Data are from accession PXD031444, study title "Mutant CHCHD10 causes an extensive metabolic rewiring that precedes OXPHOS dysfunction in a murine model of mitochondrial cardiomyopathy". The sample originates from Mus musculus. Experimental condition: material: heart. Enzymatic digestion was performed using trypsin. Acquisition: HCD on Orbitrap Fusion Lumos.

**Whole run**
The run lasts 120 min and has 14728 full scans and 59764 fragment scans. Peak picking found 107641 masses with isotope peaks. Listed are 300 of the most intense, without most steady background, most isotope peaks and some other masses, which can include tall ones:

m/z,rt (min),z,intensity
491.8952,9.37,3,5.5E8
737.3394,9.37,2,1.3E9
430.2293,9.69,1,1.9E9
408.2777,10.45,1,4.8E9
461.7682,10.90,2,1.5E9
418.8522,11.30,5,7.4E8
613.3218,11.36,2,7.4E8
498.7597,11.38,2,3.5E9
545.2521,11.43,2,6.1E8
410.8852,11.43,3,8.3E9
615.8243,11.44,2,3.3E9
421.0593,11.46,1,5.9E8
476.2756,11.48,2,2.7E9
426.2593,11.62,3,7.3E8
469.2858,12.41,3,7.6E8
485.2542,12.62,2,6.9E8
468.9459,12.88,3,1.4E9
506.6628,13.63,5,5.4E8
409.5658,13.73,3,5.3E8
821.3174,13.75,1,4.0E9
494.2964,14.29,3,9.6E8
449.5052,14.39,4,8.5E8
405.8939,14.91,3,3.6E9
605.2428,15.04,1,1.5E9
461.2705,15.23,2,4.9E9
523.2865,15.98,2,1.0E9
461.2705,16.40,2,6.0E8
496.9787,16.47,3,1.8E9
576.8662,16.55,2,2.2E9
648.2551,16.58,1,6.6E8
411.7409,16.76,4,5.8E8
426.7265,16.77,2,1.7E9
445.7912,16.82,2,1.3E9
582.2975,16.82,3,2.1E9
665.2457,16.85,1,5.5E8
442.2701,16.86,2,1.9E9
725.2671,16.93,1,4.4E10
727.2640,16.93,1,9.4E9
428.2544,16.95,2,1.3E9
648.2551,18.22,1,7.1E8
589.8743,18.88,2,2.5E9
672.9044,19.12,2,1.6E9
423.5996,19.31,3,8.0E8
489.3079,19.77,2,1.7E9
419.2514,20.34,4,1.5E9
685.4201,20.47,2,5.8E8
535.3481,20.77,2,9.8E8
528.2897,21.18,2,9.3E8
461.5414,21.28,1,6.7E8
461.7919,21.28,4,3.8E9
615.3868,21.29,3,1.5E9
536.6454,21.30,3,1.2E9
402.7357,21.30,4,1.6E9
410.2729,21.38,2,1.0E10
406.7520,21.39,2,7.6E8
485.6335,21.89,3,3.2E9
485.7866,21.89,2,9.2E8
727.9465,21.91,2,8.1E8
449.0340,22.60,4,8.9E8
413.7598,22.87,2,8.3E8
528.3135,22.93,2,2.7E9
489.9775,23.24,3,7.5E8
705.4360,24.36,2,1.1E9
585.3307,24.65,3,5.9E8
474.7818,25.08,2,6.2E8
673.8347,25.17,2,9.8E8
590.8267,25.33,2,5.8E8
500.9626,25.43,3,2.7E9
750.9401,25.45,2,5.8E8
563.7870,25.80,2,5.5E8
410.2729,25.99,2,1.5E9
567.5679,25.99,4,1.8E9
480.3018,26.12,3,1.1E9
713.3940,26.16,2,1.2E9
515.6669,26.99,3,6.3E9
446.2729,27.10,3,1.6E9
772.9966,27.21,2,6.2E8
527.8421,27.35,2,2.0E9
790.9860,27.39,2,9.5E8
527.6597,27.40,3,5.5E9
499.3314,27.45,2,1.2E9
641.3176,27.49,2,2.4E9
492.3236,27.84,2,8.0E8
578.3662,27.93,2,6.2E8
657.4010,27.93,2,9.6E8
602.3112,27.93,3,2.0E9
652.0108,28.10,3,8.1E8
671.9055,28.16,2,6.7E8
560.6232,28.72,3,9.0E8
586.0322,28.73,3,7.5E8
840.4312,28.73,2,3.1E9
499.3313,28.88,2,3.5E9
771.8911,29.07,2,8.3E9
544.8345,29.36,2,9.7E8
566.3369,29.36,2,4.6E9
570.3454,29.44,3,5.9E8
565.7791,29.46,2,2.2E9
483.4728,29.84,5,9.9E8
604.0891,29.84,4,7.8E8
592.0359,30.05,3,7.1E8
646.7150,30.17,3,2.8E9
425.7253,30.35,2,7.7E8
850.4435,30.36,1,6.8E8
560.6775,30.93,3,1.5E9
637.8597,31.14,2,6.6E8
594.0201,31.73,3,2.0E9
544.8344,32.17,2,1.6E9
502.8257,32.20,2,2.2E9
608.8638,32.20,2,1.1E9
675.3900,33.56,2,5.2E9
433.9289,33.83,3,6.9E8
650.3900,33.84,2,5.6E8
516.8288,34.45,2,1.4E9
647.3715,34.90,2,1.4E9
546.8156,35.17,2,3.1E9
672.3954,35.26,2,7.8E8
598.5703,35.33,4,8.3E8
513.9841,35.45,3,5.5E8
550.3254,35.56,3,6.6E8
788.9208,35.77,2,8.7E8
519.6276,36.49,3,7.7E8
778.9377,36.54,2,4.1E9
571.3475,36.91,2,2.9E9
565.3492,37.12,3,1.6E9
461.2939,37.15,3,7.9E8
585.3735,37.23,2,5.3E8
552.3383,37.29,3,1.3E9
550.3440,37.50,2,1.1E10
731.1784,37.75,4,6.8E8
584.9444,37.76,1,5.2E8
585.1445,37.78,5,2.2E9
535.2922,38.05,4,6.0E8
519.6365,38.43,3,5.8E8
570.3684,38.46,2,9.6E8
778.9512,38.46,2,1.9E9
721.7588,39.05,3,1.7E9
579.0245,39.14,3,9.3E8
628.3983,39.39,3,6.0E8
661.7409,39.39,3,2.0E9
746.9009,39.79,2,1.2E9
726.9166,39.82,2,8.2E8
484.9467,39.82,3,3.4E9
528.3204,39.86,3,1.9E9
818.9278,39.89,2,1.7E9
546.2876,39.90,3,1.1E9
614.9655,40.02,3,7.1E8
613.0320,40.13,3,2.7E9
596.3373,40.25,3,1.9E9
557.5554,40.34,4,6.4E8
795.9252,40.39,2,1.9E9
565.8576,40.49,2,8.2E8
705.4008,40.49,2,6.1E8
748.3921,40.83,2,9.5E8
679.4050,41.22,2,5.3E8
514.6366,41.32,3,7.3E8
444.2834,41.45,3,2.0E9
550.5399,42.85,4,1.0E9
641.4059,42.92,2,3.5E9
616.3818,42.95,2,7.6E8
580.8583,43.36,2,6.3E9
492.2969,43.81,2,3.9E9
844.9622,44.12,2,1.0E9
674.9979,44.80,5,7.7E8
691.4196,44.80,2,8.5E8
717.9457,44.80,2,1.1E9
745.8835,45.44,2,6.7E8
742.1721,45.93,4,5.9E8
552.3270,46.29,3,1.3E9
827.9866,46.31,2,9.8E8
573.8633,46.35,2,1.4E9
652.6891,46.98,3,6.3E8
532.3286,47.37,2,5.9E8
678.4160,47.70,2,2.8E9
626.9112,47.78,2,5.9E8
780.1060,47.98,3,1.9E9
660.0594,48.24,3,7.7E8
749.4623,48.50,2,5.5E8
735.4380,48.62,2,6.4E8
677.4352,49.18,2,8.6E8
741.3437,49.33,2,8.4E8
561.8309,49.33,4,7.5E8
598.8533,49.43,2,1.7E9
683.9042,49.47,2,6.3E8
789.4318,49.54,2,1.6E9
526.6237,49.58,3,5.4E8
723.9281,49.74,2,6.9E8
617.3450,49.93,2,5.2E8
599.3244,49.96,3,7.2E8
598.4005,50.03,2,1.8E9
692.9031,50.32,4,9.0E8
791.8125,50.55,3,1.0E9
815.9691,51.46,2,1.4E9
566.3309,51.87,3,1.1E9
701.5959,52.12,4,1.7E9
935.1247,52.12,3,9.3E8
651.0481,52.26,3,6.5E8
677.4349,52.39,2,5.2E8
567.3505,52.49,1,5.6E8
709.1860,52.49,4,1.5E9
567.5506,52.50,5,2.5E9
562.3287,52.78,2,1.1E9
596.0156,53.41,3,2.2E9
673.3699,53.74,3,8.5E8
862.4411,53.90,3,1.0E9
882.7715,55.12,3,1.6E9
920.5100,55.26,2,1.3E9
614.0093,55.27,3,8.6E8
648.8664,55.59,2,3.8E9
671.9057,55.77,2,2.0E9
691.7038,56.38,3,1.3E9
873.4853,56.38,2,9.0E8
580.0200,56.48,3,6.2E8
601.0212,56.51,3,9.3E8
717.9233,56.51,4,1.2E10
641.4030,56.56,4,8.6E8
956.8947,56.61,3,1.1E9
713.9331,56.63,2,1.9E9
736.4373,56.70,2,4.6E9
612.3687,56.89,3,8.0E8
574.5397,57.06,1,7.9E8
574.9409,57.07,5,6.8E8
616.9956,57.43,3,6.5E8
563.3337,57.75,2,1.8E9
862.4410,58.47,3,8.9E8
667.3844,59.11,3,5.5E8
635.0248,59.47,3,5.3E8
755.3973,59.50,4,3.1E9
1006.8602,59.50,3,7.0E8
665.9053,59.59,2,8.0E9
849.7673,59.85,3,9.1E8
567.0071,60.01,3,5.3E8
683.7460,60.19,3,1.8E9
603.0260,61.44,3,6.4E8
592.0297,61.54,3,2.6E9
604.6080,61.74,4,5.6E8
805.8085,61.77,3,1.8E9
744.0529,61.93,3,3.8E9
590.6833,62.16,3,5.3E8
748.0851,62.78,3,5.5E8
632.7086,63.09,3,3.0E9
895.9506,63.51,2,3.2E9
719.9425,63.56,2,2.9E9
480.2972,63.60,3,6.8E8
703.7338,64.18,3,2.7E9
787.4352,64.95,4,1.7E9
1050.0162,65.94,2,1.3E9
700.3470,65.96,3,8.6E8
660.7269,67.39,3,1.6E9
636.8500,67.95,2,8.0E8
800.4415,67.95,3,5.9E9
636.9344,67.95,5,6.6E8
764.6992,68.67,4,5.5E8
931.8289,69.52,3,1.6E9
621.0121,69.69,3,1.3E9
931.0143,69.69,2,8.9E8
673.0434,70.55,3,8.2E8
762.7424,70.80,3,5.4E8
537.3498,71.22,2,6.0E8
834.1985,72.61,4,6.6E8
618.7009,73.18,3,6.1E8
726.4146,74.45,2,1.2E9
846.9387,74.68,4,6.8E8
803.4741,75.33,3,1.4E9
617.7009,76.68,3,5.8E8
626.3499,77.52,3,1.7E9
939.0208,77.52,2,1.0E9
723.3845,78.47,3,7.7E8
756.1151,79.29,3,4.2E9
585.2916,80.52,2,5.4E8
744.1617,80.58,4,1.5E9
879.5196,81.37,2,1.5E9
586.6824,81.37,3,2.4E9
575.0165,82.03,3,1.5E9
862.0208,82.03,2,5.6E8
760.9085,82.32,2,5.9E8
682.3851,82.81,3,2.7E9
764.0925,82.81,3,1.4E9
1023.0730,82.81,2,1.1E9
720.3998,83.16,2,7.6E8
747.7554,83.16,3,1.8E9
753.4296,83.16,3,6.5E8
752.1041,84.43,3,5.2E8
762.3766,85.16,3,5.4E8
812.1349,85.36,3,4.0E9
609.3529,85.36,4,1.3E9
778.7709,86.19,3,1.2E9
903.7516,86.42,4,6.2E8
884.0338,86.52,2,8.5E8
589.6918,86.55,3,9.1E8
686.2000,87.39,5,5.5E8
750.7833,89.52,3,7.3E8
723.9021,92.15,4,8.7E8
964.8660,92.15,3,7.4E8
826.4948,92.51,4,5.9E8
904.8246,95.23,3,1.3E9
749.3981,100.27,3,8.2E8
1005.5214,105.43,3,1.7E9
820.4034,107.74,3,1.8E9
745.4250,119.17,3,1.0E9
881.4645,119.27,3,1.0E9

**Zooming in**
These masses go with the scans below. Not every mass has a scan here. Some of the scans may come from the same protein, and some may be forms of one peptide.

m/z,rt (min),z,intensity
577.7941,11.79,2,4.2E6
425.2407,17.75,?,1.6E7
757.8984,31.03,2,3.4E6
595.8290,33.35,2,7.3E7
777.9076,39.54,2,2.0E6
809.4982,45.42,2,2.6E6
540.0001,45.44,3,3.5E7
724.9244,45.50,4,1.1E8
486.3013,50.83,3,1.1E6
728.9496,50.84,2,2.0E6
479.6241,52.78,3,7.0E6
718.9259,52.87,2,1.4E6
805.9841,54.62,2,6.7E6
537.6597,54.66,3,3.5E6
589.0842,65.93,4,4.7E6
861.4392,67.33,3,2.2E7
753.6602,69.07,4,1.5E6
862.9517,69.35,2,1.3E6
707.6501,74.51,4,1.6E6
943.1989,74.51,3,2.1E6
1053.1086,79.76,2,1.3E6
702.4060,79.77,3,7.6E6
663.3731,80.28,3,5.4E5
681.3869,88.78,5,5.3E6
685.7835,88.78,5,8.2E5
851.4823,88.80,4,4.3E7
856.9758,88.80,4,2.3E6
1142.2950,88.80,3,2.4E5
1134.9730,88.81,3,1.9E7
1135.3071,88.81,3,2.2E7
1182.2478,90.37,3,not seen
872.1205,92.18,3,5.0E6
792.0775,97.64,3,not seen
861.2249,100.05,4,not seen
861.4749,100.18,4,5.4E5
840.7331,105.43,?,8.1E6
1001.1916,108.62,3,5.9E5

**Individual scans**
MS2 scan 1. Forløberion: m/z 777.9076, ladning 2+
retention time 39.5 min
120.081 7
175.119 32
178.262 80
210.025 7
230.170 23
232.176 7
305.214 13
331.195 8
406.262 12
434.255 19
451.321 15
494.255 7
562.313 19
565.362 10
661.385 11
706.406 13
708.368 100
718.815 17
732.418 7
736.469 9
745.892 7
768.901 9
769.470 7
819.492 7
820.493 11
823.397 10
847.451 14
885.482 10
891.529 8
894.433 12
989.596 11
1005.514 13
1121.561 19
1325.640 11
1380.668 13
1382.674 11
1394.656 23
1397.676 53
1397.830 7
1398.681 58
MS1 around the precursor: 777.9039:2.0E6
Best hit: none found

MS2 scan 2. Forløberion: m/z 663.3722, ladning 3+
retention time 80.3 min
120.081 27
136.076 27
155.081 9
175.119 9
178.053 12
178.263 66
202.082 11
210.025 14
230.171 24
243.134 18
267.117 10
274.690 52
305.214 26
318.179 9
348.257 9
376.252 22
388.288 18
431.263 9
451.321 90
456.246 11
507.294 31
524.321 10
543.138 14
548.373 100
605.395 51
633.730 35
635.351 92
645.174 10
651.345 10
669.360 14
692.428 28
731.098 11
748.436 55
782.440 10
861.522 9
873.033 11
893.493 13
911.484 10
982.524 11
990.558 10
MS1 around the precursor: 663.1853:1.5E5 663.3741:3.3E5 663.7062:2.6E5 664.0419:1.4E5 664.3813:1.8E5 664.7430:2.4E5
Best hit: GPGGSSLLIEALSNSGPK[TMTpro] (0.99)
From: Translational activator of cytochrome c oxidase 1 (Taco1, Q8K0Z7)
Peaks accounted for: b2 at 155.081; int. GGS at 202.082; y2^2 at 274.690; tag ion at 305.214; y1 at 451.321; y2 at 548.373; y3 at 605.395; b8-H2O at 651.345; b8 at 669.360; y4 at 692.428; b9 at 782.440; y6 at 893.493; b10 at 911.484; b11 at 982.524

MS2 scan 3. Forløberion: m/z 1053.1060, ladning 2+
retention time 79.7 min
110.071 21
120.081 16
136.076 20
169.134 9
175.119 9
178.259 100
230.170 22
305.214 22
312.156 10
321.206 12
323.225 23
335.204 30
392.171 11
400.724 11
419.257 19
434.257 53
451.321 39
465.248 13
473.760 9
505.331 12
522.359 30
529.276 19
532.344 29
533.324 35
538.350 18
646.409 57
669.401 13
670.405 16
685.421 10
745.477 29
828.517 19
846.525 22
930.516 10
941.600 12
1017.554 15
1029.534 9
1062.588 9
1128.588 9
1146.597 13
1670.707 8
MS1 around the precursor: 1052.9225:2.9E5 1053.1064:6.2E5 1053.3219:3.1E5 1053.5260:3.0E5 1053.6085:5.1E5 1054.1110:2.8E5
Best hit: [TMTpro]-EVLVTIESSGTFSK[TMTpro] (0.99)
From: Pregnancy zone protein (Pzp, Q61838)
Peaks accounted for: imm F at 120.081; tag ion at 305.214; b1 at 434.257; y1 at 451.321; a2 at 505.331; b2 at 533.324; y2 at 538.350; b3 at 646.409; y3 at 685.421; b4 at 745.477; b5-H2O at 828.517; b5 at 846.525; y6 at 930.516; b6-H2O at 941.600; y7 at 1017.554; y8-H2O at 1128.588; y8 at 1146.597

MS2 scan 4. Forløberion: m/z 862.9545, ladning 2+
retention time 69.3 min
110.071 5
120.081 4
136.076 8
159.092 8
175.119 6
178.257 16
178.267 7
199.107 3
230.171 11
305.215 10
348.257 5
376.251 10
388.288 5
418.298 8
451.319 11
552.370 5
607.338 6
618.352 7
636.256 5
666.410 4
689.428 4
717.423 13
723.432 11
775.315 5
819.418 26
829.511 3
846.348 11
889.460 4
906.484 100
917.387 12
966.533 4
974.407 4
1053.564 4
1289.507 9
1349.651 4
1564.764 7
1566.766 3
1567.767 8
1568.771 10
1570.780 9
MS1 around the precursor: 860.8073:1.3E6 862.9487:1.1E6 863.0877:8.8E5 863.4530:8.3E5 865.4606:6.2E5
Best hit: [TMTpro]-ASGSPDPTISWFR (0.90)
From: Neural cell adhesion molecule 2 (Ncam2, O35136)
Peaks accounted for: imm F at 120.081; imm W at 159.092; y1 at 175.119; int. PT at 199.107; tag ion at 305.215; a1 at 348.257; b1 at 376.251; b4 at 607.338; b6 at 819.418; y7-NH3 at 889.460; y7 at 906.484; y12 at 1349.651

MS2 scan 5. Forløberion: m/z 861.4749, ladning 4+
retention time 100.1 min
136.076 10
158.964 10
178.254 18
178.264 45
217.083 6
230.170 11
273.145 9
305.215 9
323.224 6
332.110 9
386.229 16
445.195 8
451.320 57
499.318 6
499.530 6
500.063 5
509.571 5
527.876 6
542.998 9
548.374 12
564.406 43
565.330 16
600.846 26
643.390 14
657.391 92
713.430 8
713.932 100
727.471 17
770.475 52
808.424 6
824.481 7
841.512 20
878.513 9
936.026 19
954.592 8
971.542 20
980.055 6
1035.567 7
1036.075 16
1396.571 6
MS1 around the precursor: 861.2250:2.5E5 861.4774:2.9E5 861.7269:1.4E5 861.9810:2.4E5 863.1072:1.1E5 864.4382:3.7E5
Best hit: [TMTpro]-K[TMTpro]YNDALIISEDAQMTDALNYLK[TMTpro] via the M+1 peak (0.85) / [TMTpro]-K[TMTpro]YNDALIISEDAQ[Deamidated]MTDALNYLK[TMTpro] (0.10)
From: Antiviral innate immune response receptor RIG-I (Rigi, Q6Q899)
Peaks accounted for (best match): imm Y at 136.076; int. SE at 217.083; tag ion at 305.215; int. SED at 332.110; int. ISED at 445.195; y1 at 451.320; y2 at 564.406; b4^2 at 565.330; b5^2 at 600.846; b6^2 at 657.391; b7^2 at 713.932; y3 at 727.471; b8^2 at 770.475; y4-NH3 at 824.481; y4 at 841.512; b10^2 at 878.513; b11^2 at 936.026; y5 at 954.592; b12^2 at 971.542; b13^2 at 1035.567; b13^2+i at 1036.075

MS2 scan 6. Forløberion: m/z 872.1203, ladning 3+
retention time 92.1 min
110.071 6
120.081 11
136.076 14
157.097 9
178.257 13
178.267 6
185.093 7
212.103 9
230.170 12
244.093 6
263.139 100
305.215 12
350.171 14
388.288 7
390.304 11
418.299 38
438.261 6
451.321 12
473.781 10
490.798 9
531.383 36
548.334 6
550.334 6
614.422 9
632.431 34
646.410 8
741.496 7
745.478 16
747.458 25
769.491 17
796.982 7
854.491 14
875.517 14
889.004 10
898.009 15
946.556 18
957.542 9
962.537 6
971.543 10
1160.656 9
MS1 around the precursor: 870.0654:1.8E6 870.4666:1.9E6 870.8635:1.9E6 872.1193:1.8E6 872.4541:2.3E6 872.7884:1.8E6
Best hit: [TMTpro]-LLTDQAVDK[TMTpro]DSFYC[Carbamidomethyl]SPF (0.99)
From: Pregnancy zone protein (Pzp, Q61838)
Peaks accounted for: imm F at 120.081; imm Y at 136.076; int. SP-CO at 157.097; int. SP at 185.093; int. DQ at 244.093; y2 at 263.139; tag ion at 305.215; y3 at 350.171; a1 at 390.304; b1 at 418.299; b2 at 531.383; int. DK[TMTpro] at 548.334; b3-H2O at 614.422; b3 at 632.431; b4 at 747.458; b9^2 at 796.982; b10^2 at 854.491; b5 at 875.517; b11-H2O^2 at 889.004; b11^2 at 898.009; b6 at 946.556; b12-H2O^2 at 962.537; b12^2 at 971.543; b8 at 1160.656

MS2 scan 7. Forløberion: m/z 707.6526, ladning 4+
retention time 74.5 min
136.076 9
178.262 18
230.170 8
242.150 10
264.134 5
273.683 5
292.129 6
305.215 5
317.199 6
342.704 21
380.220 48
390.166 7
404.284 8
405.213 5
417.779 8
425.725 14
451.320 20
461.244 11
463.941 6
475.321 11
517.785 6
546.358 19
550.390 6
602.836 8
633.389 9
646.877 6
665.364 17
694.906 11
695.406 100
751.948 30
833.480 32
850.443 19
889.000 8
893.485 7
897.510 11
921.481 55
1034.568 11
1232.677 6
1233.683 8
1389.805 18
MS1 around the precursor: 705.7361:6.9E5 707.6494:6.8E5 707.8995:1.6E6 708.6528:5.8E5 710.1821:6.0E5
Best hit: [TMTpro]-VAASC[Carbamidomethyl]GAIQYIPTELDQVRK[TMTpro] (0.90)
From: Eukaryotic translation initiation factor 3 subunit M (Eif3m, Q99JX4)
Peaks accounted for: imm Y at 136.076; int. IQ at 242.150; int. QY-CO at 264.134; int. QY at 292.129; tag ion at 305.215; y5^3 at 317.199; b1 at 404.284; int. IQY at 405.213; y4^2 at 417.779; y1 at 451.320; y9^3 at 463.941; b2 at 475.321; b3 at 546.358; b4 at 633.389; y8^2 at 646.877; y9^2 at 695.406; y10^2 at 751.948; y11^2 at 833.480; b6 at 850.443; y12-NH3^2 at 889.000; a7 at 893.485; y12^2 at 897.510; b7 at 921.481; b8 at 1034.568; y9 at 1389.805

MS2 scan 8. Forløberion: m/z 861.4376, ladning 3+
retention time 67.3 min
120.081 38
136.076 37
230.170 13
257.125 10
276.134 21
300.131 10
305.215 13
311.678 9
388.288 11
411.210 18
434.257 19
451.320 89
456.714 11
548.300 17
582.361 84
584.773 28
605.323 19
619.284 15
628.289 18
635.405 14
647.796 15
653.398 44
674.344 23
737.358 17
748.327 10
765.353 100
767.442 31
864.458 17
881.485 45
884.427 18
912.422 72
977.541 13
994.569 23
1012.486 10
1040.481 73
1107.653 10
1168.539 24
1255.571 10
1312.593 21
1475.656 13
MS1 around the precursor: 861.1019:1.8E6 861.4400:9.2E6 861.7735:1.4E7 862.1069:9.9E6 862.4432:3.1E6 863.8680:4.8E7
Best hit: [TMTpro]-ENGC[Carbamidomethyl]FQQSGYLLNNAMK[TMTpro] (0.99)
From: Pregnancy zone protein (Pzp, Q61838)
Peaks accounted for: imm F at 120.081; imm Y at 136.076; int. QQ at 257.125; int. FQ at 276.134; int. NNA at 300.131; tag ion at 305.215; b1 at 434.257; y1 at 451.320; b2 at 548.300; y2 at 582.361; b3 at 605.323; y3 at 653.398; a4 at 737.358; b4-NH3 at 748.327; b4 at 765.353; y4 at 767.442; y5-NH3 at 864.458; y5 at 881.485; a5 at 884.427; b5 at 912.422; y6-NH3 at 977.541; y6 at 994.569; a6 at 1012.486; b6 at 1040.481; y7 at 1107.653; b7 at 1168.539; b8 at 1255.571; b9 at 1312.593; b10 at 1475.656

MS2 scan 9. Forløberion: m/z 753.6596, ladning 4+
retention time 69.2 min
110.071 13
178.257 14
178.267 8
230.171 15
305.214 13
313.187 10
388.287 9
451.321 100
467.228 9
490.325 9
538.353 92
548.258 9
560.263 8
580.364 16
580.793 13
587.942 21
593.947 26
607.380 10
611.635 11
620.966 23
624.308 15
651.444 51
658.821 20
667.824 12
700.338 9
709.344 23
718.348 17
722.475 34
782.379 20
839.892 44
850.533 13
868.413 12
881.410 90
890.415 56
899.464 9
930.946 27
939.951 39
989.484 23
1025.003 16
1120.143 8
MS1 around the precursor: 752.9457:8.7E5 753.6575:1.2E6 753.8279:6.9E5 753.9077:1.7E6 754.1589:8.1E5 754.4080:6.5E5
Best hit: [TMTpro]-QQNSHGGFSSTQDTVVALQALSK[TMTpro] (0.99)
From: Pregnancy zone protein (Pzp, Q61838)
Peaks accounted for: imm H at 110.071; tag ion at 305.214; int. ALQ at 313.187; y1 at 451.321; y2 at 538.353; b8^2 at 580.793; b9^2 at 624.308; b10-H2O^2 at 658.821; b10^2 at 667.824; b11-H2O^2 at 709.344; b11^2 at 718.348; y4 at 722.475; b12^2 at 782.379; b13^2 at 839.892; y5 at 850.533; b14-H2O^2 at 881.410; b14^2 at 890.415; b5 at 899.464; b15-H2O^2 at 930.946; b15^2 at 939.951; b16^2 at 989.484; b17^2 at 1025.003

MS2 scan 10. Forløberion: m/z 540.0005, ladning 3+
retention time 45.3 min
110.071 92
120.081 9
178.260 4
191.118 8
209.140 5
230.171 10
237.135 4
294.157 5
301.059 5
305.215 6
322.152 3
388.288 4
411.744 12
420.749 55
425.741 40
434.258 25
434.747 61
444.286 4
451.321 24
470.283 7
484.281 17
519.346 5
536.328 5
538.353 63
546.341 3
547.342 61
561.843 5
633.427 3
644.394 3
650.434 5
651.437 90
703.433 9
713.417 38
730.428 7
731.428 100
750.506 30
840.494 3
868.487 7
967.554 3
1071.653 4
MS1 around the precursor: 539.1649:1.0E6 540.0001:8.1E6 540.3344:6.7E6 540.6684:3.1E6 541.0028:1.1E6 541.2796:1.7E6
Best hit: [TMTpro]-EIPSHVLSK[TMTpro] (0.99)
From: Elongin-C (Eloc, P83940)
Peaks accounted for: imm H at 110.071; int. HV-CO at 209.140; int. HV at 237.135; tag ion at 305.215; int. PSH at 322.152; b5-H2O^2 at 425.741; b1 at 434.258; b5^2 at 434.747; y5^2 at 444.286; y1 at 451.321; b6^2 at 484.281; a2 at 519.346; y7^2 at 536.328; y2 at 538.353; b2 at 547.342; y3-H2O at 633.427; b3 at 644.394; y3 at 651.437; a4 at 703.433; b4-H2O at 713.417; b4 at 731.428; y4 at 750.506; a5 at 840.494; b5 at 868.487; b6 at 967.554; y7 at 1071.653

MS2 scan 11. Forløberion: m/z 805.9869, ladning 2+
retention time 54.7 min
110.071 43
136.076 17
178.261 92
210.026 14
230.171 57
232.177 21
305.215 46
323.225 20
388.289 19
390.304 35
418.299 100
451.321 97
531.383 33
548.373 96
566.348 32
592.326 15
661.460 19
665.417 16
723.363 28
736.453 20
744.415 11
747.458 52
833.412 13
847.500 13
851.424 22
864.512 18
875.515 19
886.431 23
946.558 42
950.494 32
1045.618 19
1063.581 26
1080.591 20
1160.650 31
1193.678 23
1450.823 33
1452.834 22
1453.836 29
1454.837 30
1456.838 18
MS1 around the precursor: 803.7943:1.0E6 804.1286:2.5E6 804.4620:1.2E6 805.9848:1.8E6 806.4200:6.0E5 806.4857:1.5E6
Relative to scan 6, the neutral mass is about 1003.38 Da lighter. The peaks in common include that scan's b1, b2, b4, b5, b6 and b8.
Best hit: [TMTpro]-LLTDQAVDK[TMTpro] (0.99)
From: Pregnancy zone protein (Pzp, Q61838)
Peaks accounted for: tag ion at 305.215; a1 at 390.304; b1 at 418.299; y1 at 451.321; b2 at 531.383; y2 at 566.348; y3 at 665.417; y4 at 736.453; b4 at 747.458; y5 at 864.512; b5 at 875.515; b6 at 946.558; b7 at 1045.618; y7 at 1080.591; b8 at 1160.650; y8 at 1193.678

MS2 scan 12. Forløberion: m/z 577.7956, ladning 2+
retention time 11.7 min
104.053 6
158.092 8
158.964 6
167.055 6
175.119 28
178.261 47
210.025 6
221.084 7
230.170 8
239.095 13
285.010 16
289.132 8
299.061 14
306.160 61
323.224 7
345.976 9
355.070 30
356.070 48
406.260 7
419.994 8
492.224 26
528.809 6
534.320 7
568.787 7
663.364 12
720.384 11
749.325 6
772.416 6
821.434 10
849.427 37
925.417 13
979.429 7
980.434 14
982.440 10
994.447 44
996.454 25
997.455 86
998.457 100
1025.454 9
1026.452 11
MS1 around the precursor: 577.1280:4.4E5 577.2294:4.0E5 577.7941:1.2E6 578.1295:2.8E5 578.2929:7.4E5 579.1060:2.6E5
Best hit: [TMTpro]-TQEGEMR (0.99)
From: Endoplasmic reticulum aminopeptidase 1 (Erap1, Q9EQH2)
Peaks accounted for: imm M at 104.053; y1-NH3 at 158.092; y1 at 175.119; y2-NH3 at 289.132; y2 at 306.160; b1 at 406.260; y4 at 492.224; b2 at 534.320; parent-H2O^2 at 568.787; b3 at 663.364; b4 at 720.384; y6 at 749.325; a5 at 821.434; b5 at 849.427

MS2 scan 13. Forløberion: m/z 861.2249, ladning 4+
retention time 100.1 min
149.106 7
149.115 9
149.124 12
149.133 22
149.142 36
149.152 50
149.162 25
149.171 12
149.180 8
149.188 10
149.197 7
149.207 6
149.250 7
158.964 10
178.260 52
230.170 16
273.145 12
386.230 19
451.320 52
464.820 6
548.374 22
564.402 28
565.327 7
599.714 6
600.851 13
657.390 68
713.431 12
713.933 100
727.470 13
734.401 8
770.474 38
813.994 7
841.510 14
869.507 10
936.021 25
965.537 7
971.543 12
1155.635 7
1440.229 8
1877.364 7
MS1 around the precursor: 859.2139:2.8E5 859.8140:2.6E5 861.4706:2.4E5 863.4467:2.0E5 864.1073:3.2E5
Best hit: [TMTpro]-K[TMTpro]YNDALIISEDAQMTDALNYLK[TMTpro] (0.99)
From: Antiviral innate immune response receptor RIG-I (Rigi, Q6Q899)
Peaks accounted for: y1 at 451.320; y2 at 564.402; b4^2 at 565.327; b5^2 at 600.851; b6^2 at 657.390; b7^2 at 713.933; y3 at 727.470; b8^2 at 770.474; b9^2 at 813.994; y4 at 841.510; b10-H2O^2 at 869.507; b11^2 at 936.021; b12^2 at 971.543

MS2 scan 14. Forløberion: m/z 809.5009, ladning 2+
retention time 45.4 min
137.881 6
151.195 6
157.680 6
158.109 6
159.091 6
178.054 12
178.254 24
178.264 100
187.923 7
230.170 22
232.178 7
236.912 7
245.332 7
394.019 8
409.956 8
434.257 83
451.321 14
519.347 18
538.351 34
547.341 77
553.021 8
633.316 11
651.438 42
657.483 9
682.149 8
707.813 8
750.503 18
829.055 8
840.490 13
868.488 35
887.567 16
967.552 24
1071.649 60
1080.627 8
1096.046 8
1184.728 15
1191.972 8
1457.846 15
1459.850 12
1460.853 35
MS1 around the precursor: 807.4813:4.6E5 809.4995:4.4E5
The same neutral mass as scan 10, in a different charge state and at about the same time. The peaks in common include that scan's b2, b5, b6, y1, y2, y3, y4 and y7.
Best hit: [TMTpro]-EIPSHVLSK[TMTpro] (0.90)
From: Elongin-C (Eloc, P83940)
Peaks accounted for: b1 at 434.257; y1 at 451.321; a2 at 519.347; y2 at 538.351; b2 at 547.341; y3 at 651.438; y4 at 750.503; a5 at 840.490; b5 at 868.488; y5 at 887.567; b6 at 967.552; y7 at 1071.649; b7 at 1080.627; y8 at 1184.728

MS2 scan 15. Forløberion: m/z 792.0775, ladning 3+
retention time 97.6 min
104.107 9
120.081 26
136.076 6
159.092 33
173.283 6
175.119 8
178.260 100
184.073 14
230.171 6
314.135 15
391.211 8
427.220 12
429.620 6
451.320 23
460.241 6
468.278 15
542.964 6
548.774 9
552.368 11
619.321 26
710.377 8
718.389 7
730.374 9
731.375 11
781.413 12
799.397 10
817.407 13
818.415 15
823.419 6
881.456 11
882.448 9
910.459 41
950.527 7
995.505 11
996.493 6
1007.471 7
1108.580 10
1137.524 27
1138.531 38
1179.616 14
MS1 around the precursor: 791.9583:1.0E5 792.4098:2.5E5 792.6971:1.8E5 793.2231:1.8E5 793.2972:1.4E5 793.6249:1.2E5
Best hit: [TMTpro]-YNQAEWVALNYVPFAER (0.99)
From: Isoform 2 of Protein MON2 homolog (Mon2, Q80TL7-2) (or a close relative)
Peaks accounted for: imm F at 120.081; imm Y at 136.076; imm W at 159.092; y1 at 175.119; b1 at 468.278; y5 at 619.321; b3 at 710.377; y6 at 718.389; b4 at 781.413; y7 at 881.456; b5 at 910.459; y8 at 995.505; y9 at 1108.580; y10 at 1179.616

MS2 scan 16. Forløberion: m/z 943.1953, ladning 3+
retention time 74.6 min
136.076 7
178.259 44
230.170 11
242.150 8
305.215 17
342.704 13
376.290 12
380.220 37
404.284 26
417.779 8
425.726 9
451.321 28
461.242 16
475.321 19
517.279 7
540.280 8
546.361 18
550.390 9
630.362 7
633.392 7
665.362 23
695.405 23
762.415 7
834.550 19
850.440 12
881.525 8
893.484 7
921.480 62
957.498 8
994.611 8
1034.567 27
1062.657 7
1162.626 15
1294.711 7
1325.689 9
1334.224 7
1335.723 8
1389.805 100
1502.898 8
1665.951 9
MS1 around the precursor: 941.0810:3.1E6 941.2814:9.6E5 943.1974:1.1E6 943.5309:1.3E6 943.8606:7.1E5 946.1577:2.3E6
Same neutral mass as scan 7, at another charge and at about the same time. Shared peaks include that scan's b4, b6, b7, b8, y1, y4^2, y9 and y9^2.
Best hit: [TMTpro]-VAASC[Carbamidomethyl]GAIQYIPTELDQVRK[TMTpro] (0.98)
From: Eukaryotic translation initiation factor 3 subunit M (Eif3m, Q99JX4)
Peaks accounted for: imm Y at 136.076; int. IQ at 242.150; tag ion at 305.215; a1 at 376.290; b1 at 404.284; y4^2 at 417.779; y1 at 451.321; b2 at 475.321; b3 at 546.361; b4 at 633.392; y9^2 at 695.405; y4 at 834.550; b6 at 850.440; a7 at 893.484; b7 at 921.480; b8 at 1034.567; y6 at 1062.657; b9 at 1162.626; b10 at 1325.689; y9 at 1389.805; y10 at 1502.898; y11 at 1665.951
Probable co-eluting peptide: [TMTpro]-ISC[Carbamidomethyl]PPPPQIPNTQVIETTVK[TMTpro], charge 3, m/z 943.21; its peaks: y2 at 550.390; b3 at 665.362; b4 at 762.415; y5 at 881.525; y6 at 994.611; b9 at 1294.711

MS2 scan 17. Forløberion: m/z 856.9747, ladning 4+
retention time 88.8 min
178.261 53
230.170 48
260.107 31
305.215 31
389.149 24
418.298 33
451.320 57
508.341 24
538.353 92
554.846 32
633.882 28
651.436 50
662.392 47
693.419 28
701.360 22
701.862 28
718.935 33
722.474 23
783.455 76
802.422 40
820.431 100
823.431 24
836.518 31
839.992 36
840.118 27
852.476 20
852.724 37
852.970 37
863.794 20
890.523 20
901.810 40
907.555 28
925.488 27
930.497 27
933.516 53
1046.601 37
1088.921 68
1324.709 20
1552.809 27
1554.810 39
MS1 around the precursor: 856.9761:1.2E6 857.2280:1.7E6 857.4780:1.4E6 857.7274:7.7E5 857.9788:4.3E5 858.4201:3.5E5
Best hit: [TMTpro]-IK[TMTpro]EEGTGIELTGIGSC[Carbamidomethyl]EIANALSK[TMTpro] and a sodium ion in place of a proton (+21.982 Da), position not fixed by the fragments (0.90)
From: Pregnancy zone protein (Pzp, Q61838)
Peaks accounted for: tag ion at 305.215; b1 at 418.298; y1 at 451.320; y2 at 538.353; b4^2 at 554.846; b6^2 at 633.882; y3 at 651.436; b7^2 at 662.392; y10-NH3^2 at 701.360; y10-NH3^2+i at 701.862; b8^2 at 718.935; y4 at 722.474; b9^2 at 783.455; y13^2 at 823.431; y5 at 836.518; b10^2 at 839.992; parent-H2O^4 at 852.476; parent-NH3^4 at 852.724; parent-NH3^4+i at 852.970; b11^2 at 890.523; y6 at 907.555; y15^2 at 930.497

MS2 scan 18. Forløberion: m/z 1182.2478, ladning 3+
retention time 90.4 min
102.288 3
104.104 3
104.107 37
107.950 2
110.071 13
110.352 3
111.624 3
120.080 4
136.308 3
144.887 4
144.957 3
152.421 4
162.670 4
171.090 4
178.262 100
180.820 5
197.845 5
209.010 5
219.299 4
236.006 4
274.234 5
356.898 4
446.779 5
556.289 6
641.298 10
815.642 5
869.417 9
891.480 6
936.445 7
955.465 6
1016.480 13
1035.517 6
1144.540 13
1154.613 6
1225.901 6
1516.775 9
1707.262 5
Best hit: [TMTpro]-FC[Carbamidomethyl]QEFQHYPAMGGVAPQ[Deamidated]ALAVAASGPGSSFR via the M+1 peak (0.45) / [TMTpro]-FC[Carbamidomethyl]QEFQHYPAMGGVAPQALAVAASGPGSSFR via the M+2 peak (0.10)
From: Pregnancy zone protein (Pzp, Q61838), if the peptide is right
Peaks accounted for (best match): imm H at 110.071; imm F at 120.080; b7^2 at 641.298; b4 at 869.417; y10 at 936.445; b5 at 1016.480; y11 at 1035.517; b6 at 1144.540; y16 at 1516.775

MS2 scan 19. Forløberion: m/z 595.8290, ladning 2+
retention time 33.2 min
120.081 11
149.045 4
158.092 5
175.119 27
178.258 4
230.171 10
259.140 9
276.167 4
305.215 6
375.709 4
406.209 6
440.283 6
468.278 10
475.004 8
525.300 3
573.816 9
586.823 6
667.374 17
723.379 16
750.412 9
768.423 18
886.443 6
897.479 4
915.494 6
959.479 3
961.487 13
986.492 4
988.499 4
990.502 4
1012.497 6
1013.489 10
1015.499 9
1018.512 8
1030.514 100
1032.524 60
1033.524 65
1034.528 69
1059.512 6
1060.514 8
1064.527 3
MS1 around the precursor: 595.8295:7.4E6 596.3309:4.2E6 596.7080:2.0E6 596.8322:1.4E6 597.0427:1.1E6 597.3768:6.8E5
Best hit: [TMTpro]-YGAATFTR (0.99)
From: Pregnancy zone protein (Pzp, Q61838) (or a close relative)
Peaks accounted for: imm F at 120.081; y1-NH3 at 158.092; y1 at 175.119; y2-NH3 at 259.140; y2 at 276.167; tag ion at 305.215; y3-NH3 at 406.209; a1 at 440.283; b1 at 468.278; b2 at 525.300; parent-H2O^2 at 586.823; b4 at 667.374; y7 at 723.379; b5-H2O at 750.412; b5 at 768.423; b6-H2O at 897.479; b6 at 915.494

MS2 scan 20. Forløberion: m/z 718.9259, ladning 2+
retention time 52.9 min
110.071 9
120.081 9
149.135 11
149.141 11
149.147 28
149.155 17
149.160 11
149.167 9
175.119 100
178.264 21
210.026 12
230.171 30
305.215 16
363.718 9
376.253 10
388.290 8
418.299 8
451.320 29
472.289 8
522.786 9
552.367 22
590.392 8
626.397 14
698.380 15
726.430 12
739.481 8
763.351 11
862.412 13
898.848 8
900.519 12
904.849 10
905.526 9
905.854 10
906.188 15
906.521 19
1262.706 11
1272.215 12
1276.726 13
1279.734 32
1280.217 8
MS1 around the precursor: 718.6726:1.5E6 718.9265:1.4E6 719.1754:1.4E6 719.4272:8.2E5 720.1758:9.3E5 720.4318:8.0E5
Best hit: [TMTpro]-ALHIPESLPR (0.90)
From: Lysosomal protective protein (Ctsa, P16675)
Peaks accounted for: imm H at 110.071; y1 at 175.119; tag ion at 305.215; b1 at 376.253; y4 at 472.289; b3 at 626.397; y6 at 698.380; b4 at 739.481

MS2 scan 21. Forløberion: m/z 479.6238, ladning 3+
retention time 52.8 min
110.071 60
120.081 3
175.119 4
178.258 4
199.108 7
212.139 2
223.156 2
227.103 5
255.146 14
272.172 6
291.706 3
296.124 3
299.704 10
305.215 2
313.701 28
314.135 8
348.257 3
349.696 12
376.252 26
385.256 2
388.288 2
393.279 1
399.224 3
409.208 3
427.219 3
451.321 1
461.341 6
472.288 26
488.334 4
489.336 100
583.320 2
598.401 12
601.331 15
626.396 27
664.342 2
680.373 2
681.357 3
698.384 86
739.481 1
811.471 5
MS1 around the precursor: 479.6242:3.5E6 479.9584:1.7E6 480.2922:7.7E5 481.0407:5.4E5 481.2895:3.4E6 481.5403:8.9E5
Same neutral mass as scan 20, at another charge and at about the same time. Recurring here: that scan's b1, b3, b4, y1, y4 and y6.
Best hit: [TMTpro]-ALHIPESLPR (0.99)
From: Lysosomal protective protein (Ctsa, P16675)
Peaks accounted for: imm H at 110.071; y1 at 175.119; int. PE-CO at 199.108; int. PE at 227.103; y2-NH3 at 255.146; y2 at 272.172; int. PES-H2O at 296.124; tag ion at 305.215; b3^2 at 313.701; int. PES at 314.135; a1 at 348.257; y6^2 at 349.696; b1 at 376.252; y3 at 385.256; int. IPES at 427.219; a2 at 461.341; y4 at 472.288; b2 at 489.336; y5-H2O at 583.320; a3 at 598.401; y5 at 601.331; b3 at 626.396; y6-H2O at 680.373; y6-NH3 at 681.357; y6 at 698.384; b4 at 739.481; y7 at 811.471

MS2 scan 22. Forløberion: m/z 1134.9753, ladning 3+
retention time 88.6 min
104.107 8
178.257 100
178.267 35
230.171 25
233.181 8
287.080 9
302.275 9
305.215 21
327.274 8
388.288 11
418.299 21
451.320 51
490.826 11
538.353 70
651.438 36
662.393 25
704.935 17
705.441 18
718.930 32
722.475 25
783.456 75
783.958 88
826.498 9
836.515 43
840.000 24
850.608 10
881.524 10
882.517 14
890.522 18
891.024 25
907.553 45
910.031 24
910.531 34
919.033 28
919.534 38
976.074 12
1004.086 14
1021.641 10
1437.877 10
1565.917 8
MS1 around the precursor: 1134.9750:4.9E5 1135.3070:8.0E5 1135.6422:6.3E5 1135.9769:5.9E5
Relative to scan 17, this peptide measures about 21.97 Da lighter. Recurring here: scan 17's b10^2, b11^2, y1, y2, y3, y4, y5 and y6.
Best hit: [TMTpro]-IK[TMTpro]EEGTGIELTGIGSC[Carbamidomethyl]EIANALSK[TMTpro] (0.99)
From: Pregnancy zone protein (Pzp, Q61838)
Peaks accounted for: tag ion at 305.215; b1 at 418.299; y1 at 451.320; y2 at 538.353; y3 at 651.438; b7^2 at 662.393; y4-NH3 at 705.441; b8^2 at 718.930; y4 at 722.475; b9^2 at 783.456; b9^2+i at 783.958; y5 at 836.515; b10^2 at 840.000; b2 at 850.608; b11-H2O^2 at 881.524; b11^2 at 890.522; b11^2+i at 891.024; y6 at 907.553; b12-H2O^2 at 910.031; b12-H2O^2+i at 910.531; b12^2 at 919.033; b12^2+i at 919.534; b14^2 at 1004.086; b9 at 1565.917

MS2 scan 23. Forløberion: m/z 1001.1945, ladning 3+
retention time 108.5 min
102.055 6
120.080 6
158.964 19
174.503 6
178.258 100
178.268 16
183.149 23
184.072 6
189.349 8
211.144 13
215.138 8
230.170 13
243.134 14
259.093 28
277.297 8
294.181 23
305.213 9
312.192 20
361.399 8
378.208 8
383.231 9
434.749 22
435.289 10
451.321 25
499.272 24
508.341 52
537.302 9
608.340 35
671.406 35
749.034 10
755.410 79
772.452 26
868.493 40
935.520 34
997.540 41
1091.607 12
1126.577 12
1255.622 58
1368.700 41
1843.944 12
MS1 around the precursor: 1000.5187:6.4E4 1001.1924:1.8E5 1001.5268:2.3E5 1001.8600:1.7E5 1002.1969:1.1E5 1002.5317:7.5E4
Best hit: [TMTpro]-TMAFLEEELPITAC[Carbamidomethyl]GVYTYGK[TMTpro] (0.99)
From: Pregnancy zone protein (Pzp, Q61838)
Peaks accounted for: imm E at 102.055; imm F at 120.080; int. LP-CO at 183.149; int. LP at 211.144; int. IT at 215.138; int. LE at 243.134; int. EE at 259.093; int. PIT-H2O at 294.181; tag ion at 305.213; int. PIT at 312.192; int. PITA at 383.231; y1 at 451.321; y2 at 508.341; b2 at 537.302; b3 at 608.340; y3 at 671.406; b4 at 755.410; y4 at 772.452; b5 at 868.493; y5 at 935.520; b6 at 997.540; y7 at 1091.607; b7 at 1126.577; b8 at 1255.622; b9 at 1368.700

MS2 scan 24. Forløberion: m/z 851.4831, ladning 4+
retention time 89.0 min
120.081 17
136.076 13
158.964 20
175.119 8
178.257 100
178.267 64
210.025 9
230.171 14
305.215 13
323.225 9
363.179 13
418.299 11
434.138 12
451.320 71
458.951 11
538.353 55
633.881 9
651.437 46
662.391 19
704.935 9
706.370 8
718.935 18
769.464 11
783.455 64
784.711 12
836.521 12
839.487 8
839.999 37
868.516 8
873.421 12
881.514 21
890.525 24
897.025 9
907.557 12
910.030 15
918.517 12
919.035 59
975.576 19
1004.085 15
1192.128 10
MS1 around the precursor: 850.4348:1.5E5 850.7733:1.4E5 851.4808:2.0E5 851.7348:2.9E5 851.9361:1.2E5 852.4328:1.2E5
The same neutral mass as scan 22, in a different charge state and at about the same time. Recurring here: scan 22's b11^2, b12^2, b14^2, y1, y2, y3, y5 and y6.
Best hit: [TMTpro]-IK[TMTpro]EEGTGIELTGIGSC[Carbamidomethyl]EIANALSK[TMTpro] (0.99)
From: Pregnancy zone protein (Pzp, Q61838)
Peaks accounted for: tag ion at 305.215; b1 at 418.299; int. GSC[Carbamidomethyl]E at 434.138; y1 at 451.320; y2 at 538.353; b6^2 at 633.881; y3 at 651.437; b7^2 at 662.391; b8^2 at 718.935; b9^2 at 783.455; y5 at 836.521; b10^2 at 839.999; b11-H2O^2 at 881.514; b11^2 at 890.525; y6 at 907.557; b12-H2O^2 at 910.030; b12^2 at 919.035; b13^2 at 975.576; b14^2 at 1004.085; b17^2 at 1192.128

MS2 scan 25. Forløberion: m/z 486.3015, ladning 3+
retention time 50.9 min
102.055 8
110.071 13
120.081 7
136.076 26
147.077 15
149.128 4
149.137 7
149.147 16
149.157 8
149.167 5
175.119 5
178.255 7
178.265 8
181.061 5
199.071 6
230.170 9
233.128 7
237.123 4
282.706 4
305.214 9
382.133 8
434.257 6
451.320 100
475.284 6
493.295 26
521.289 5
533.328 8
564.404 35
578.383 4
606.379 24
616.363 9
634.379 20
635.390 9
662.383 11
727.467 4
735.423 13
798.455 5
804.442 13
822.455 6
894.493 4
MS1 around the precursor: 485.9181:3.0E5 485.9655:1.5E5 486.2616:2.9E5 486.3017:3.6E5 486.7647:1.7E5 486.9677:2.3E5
Best hit: [TMTpro]-STIESALK[TMTpro] (0.99)
From: Translational activator of cytochrome c oxidase 1 (Taco1, Q8K0Z7)
Peaks accounted for: imm E at 102.055; y2^2 at 282.706; tag ion at 305.214; y1 at 451.320; b2-H2O at 475.284; b2 at 493.295; y7^2 at 533.328; y2 at 564.404; a3 at 578.383; b3 at 606.379; b4 at 735.423; b5-H2O at 804.442; b5 at 822.455

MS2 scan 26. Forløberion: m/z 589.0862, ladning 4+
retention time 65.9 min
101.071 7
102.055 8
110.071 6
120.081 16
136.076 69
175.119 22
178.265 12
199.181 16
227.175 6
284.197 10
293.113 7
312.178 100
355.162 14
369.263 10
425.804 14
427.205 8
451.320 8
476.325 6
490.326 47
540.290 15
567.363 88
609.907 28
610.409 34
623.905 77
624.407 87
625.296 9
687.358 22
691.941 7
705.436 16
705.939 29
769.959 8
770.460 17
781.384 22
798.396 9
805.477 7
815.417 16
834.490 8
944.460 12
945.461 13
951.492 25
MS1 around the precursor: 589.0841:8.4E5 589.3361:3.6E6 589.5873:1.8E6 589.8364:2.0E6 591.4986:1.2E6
Best hit: [TMTpro]-K[TMTpro]IEPGLYEQFIDHR (0.99)
From: A-kinase anchor protein 7 isoform gamma (Akap7, Q7TN79)
Peaks accounted for: imm Q at 101.071; imm E at 102.055; imm H at 110.071; imm F at 120.081; imm Y at 136.076; y1 at 175.119; int. YE at 293.113; y2 at 312.178; b1^2 at 369.263; b2^2 at 425.804; y3 at 427.205; b3^2 at 490.326; y4 at 540.290; b5^2 at 567.363; b6^2 at 623.905; b6^2+i at 624.407; y5 at 687.358; b7^2 at 705.436; b8^2 at 769.959; y6-NH3 at 798.396; y6 at 815.417; y7 at 944.460; y7+i at 945.461

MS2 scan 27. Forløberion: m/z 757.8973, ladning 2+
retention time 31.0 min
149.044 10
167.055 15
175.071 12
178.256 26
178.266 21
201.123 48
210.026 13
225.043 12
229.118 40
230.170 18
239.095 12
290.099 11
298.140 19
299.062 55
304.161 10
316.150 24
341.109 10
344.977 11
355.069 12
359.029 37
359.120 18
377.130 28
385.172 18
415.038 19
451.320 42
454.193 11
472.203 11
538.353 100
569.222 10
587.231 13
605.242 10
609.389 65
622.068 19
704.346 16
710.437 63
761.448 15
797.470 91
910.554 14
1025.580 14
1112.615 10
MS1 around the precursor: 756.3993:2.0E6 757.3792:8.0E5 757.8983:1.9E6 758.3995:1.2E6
Best hit: DLSSSDLSTASK[TMTpro] (0.99)
From: Pregnancy zone protein (Pzp, Q61838)
Peaks accounted for: int. SS at 175.071; a2 at 201.123; b2 at 229.118; int. SSD at 290.099; b3-H2O at 298.140; b3 at 316.150; int. SSSD at 377.130; b4-H2O at 385.172; y1 at 451.320; b5-H2O at 472.203; y2 at 538.353; b6-H2O at 587.231; b6 at 605.242; y3 at 609.389; y4 at 710.437; y5 at 797.470; y6 at 910.554; y7 at 1025.580; y8 at 1112.615

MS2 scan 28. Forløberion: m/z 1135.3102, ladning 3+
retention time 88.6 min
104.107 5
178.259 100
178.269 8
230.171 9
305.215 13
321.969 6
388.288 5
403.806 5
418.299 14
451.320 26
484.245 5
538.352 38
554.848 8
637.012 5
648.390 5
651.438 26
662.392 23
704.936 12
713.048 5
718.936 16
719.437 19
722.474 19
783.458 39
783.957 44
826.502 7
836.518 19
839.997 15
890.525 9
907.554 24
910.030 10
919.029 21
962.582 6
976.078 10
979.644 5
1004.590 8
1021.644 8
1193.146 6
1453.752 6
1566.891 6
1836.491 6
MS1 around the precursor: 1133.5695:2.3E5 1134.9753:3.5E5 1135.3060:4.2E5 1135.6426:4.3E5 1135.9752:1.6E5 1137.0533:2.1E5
Best hit: [TMTpro]-IK[TMTpro]EEGTGIELTGIGSC[Carbamidomethyl]EIANALSK[TMTpro] via the M+1 peak (0.99)
From: Pregnancy zone protein (Pzp, Q61838)
Peaks accounted for: tag ion at 305.215; b1 at 418.299; y1 at 451.320; y2 at 538.352; b4^2 at 554.848; y3 at 651.438; b7^2 at 662.392; b8^2 at 718.936; b8^2+i at 719.437; y4 at 722.474; b9^2 at 783.458; b9^2+i at 783.957; y5 at 836.518; b10^2 at 839.997; b11^2 at 890.525; y6 at 907.554; b12-H2O^2 at 910.030; b12^2 at 919.029; b3 at 979.644; y11 at 1453.752

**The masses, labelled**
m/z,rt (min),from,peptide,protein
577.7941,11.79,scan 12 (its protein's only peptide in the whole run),[TMTpro]-TQEGEMR,Erap1 (rests on one peptide)
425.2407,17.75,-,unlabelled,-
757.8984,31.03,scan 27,DLSSSDLSTASK[TMTpro],Pzp
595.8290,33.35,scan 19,[TMTpro]-YGAATFTR,Pzp (or a close relative)
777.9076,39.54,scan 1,unlabelled,-
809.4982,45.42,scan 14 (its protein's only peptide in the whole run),[TMTpro]-EIPSHVLSK[TMTpro],Eloc (rests on one peptide)
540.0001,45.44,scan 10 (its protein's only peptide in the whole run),[TMTpro]-EIPSHVLSK[TMTpro],Eloc (rests on one peptide)
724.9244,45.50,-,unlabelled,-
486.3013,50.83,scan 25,[TMTpro]-STIESALK[TMTpro],Taco1
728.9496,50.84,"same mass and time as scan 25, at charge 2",[TMTpro]-STIESALK[TMTpro],Taco1
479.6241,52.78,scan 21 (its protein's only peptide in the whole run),[TMTpro]-ALHIPESLPR,Ctsa (rests on one peptide)
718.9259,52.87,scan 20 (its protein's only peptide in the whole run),[TMTpro]-ALHIPESLPR,Ctsa (rests on one peptide)
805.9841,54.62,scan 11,[TMTpro]-LLTDQAVDK[TMTpro],Pzp
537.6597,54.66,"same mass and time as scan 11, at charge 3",[TMTpro]-LLTDQAVDK[TMTpro],Pzp
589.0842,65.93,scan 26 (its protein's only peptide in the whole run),[TMTpro]-K[TMTpro]IEPGLYEQFIDHR,Akap7 (rests on one peptide)
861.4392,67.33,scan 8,[TMTpro]-ENGC[Carbamidomethyl]FQQSGYLLNNAMK[TMTpro],Pzp
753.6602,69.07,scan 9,[TMTpro]-QQNSHGGFSSTQDTVVALQALSK[TMTpro],Pzp
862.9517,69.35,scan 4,[TMTpro]-ASGSPDPTISWFR,Ncam2
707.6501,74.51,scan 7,[TMTpro]-VAASC[Carbamidomethyl]GAIQYIPTELDQVRK[TMTpro],Eif3m
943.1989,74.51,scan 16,[TMTpro]-VAASC[Carbamidomethyl]GAIQYIPTELDQVRK[TMTpro],Eif3m
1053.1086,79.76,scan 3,[TMTpro]-EVLVTIESSGTFSK[TMTpro],Pzp
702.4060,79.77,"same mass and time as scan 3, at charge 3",[TMTpro]-EVLVTIESSGTFSK[TMTpro],Pzp
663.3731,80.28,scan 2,GPGGSSLLIEALSNSGPK[TMTpro],Taco1
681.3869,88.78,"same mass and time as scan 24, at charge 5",[TMTpro]-IK[TMTpro]EEGTGIELTGIGSC[Carbamidomethyl]EIANALSK[TMTpro],Pzp
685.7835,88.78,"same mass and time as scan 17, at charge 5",[TMTpro]-IK[TMTpro]EEGTGIELTGIGSC[Carbamidomethyl]EIANALSK[TMTpro] with a sodium ion in place of a proton (+21.982 Da); the site is not settled,Pzp
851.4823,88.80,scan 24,[TMTpro]-IK[TMTpro]EEGTGIELTGIGSC[Carbamidomethyl]EIANALSK[TMTpro],Pzp
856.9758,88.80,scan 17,[TMTpro]-IK[TMTpro]EEGTGIELTGIGSC[Carbamidomethyl]EIANALSK[TMTpro] with a sodium ion in place of a proton (+21.982 Da); the site is not settled,Pzp
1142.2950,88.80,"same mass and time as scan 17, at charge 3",[TMTpro]-IK[TMTpro]EEGTGIELTGIGSC[Carbamidomethyl]EIANALSK[TMTpro] with a sodium ion in place of a proton (+21.982 Da) (unlocalised),Pzp
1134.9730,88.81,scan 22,[TMTpro]-IK[TMTpro]EEGTGIELTGIGSC[Carbamidomethyl]EIANALSK[TMTpro],Pzp
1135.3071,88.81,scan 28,[TMTpro]-IK[TMTpro]EEGTGIELTGIGSC[Carbamidomethyl]EIANALSK[TMTpro] via the M+1 peak,Pzp
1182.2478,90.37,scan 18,[TMTpro]-FC[Carbamidomethyl]QEFQHYPAMGGVAPQ[Deamidated]ALAVAASGPGSSFR via the M+1 peak (only a guess),"Pzp, if the peptide is right"
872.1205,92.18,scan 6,[TMTpro]-LLTDQAVDK[TMTpro]DSFYC[Carbamidomethyl]SPF,Pzp
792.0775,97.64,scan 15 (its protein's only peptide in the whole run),[TMTpro]-YNQAEWVALNYVPFAER,Mon2 (or a close relative) (rests on one peptide)
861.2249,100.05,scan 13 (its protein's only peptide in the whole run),[TMTpro]-K[TMTpro]YNDALIISEDAQMTDALNYLK[TMTpro],Rigi (rests on one peptide)
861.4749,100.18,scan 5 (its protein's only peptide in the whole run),[TMTpro]-K[TMTpro]YNDALIISEDAQMTDALNYLK[TMTpro] via the M+1 peak,Rigi (rests on one peptide)
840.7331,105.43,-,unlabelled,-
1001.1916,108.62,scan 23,[TMTpro]-TMAFLEEELPITAC[Carbamidomethyl]GVYTYGK[TMTpro],Pzp

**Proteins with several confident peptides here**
- Scans 2 and 25: 2 peptides of Translational activator of cytochrome c oxidase 1 (Taco1, Q8K0Z7). These scans cover residues 117-124 and 139-156 of its 294 residues.
- Scans 3, 6, 8, 9, 11, 17, 19, 22, 23, 24, 27 and 28: 9 peptides of Pregnancy zone protein (Pzp, Q61838). These scans cover residues 73-89, 236-256, 325-348, 1089-1105, 1240-1251, 1259-1289 and 1293-1306 of its 1495 residues. 1 of the peptides could also come from a close relative. Scan 18 may belong here too.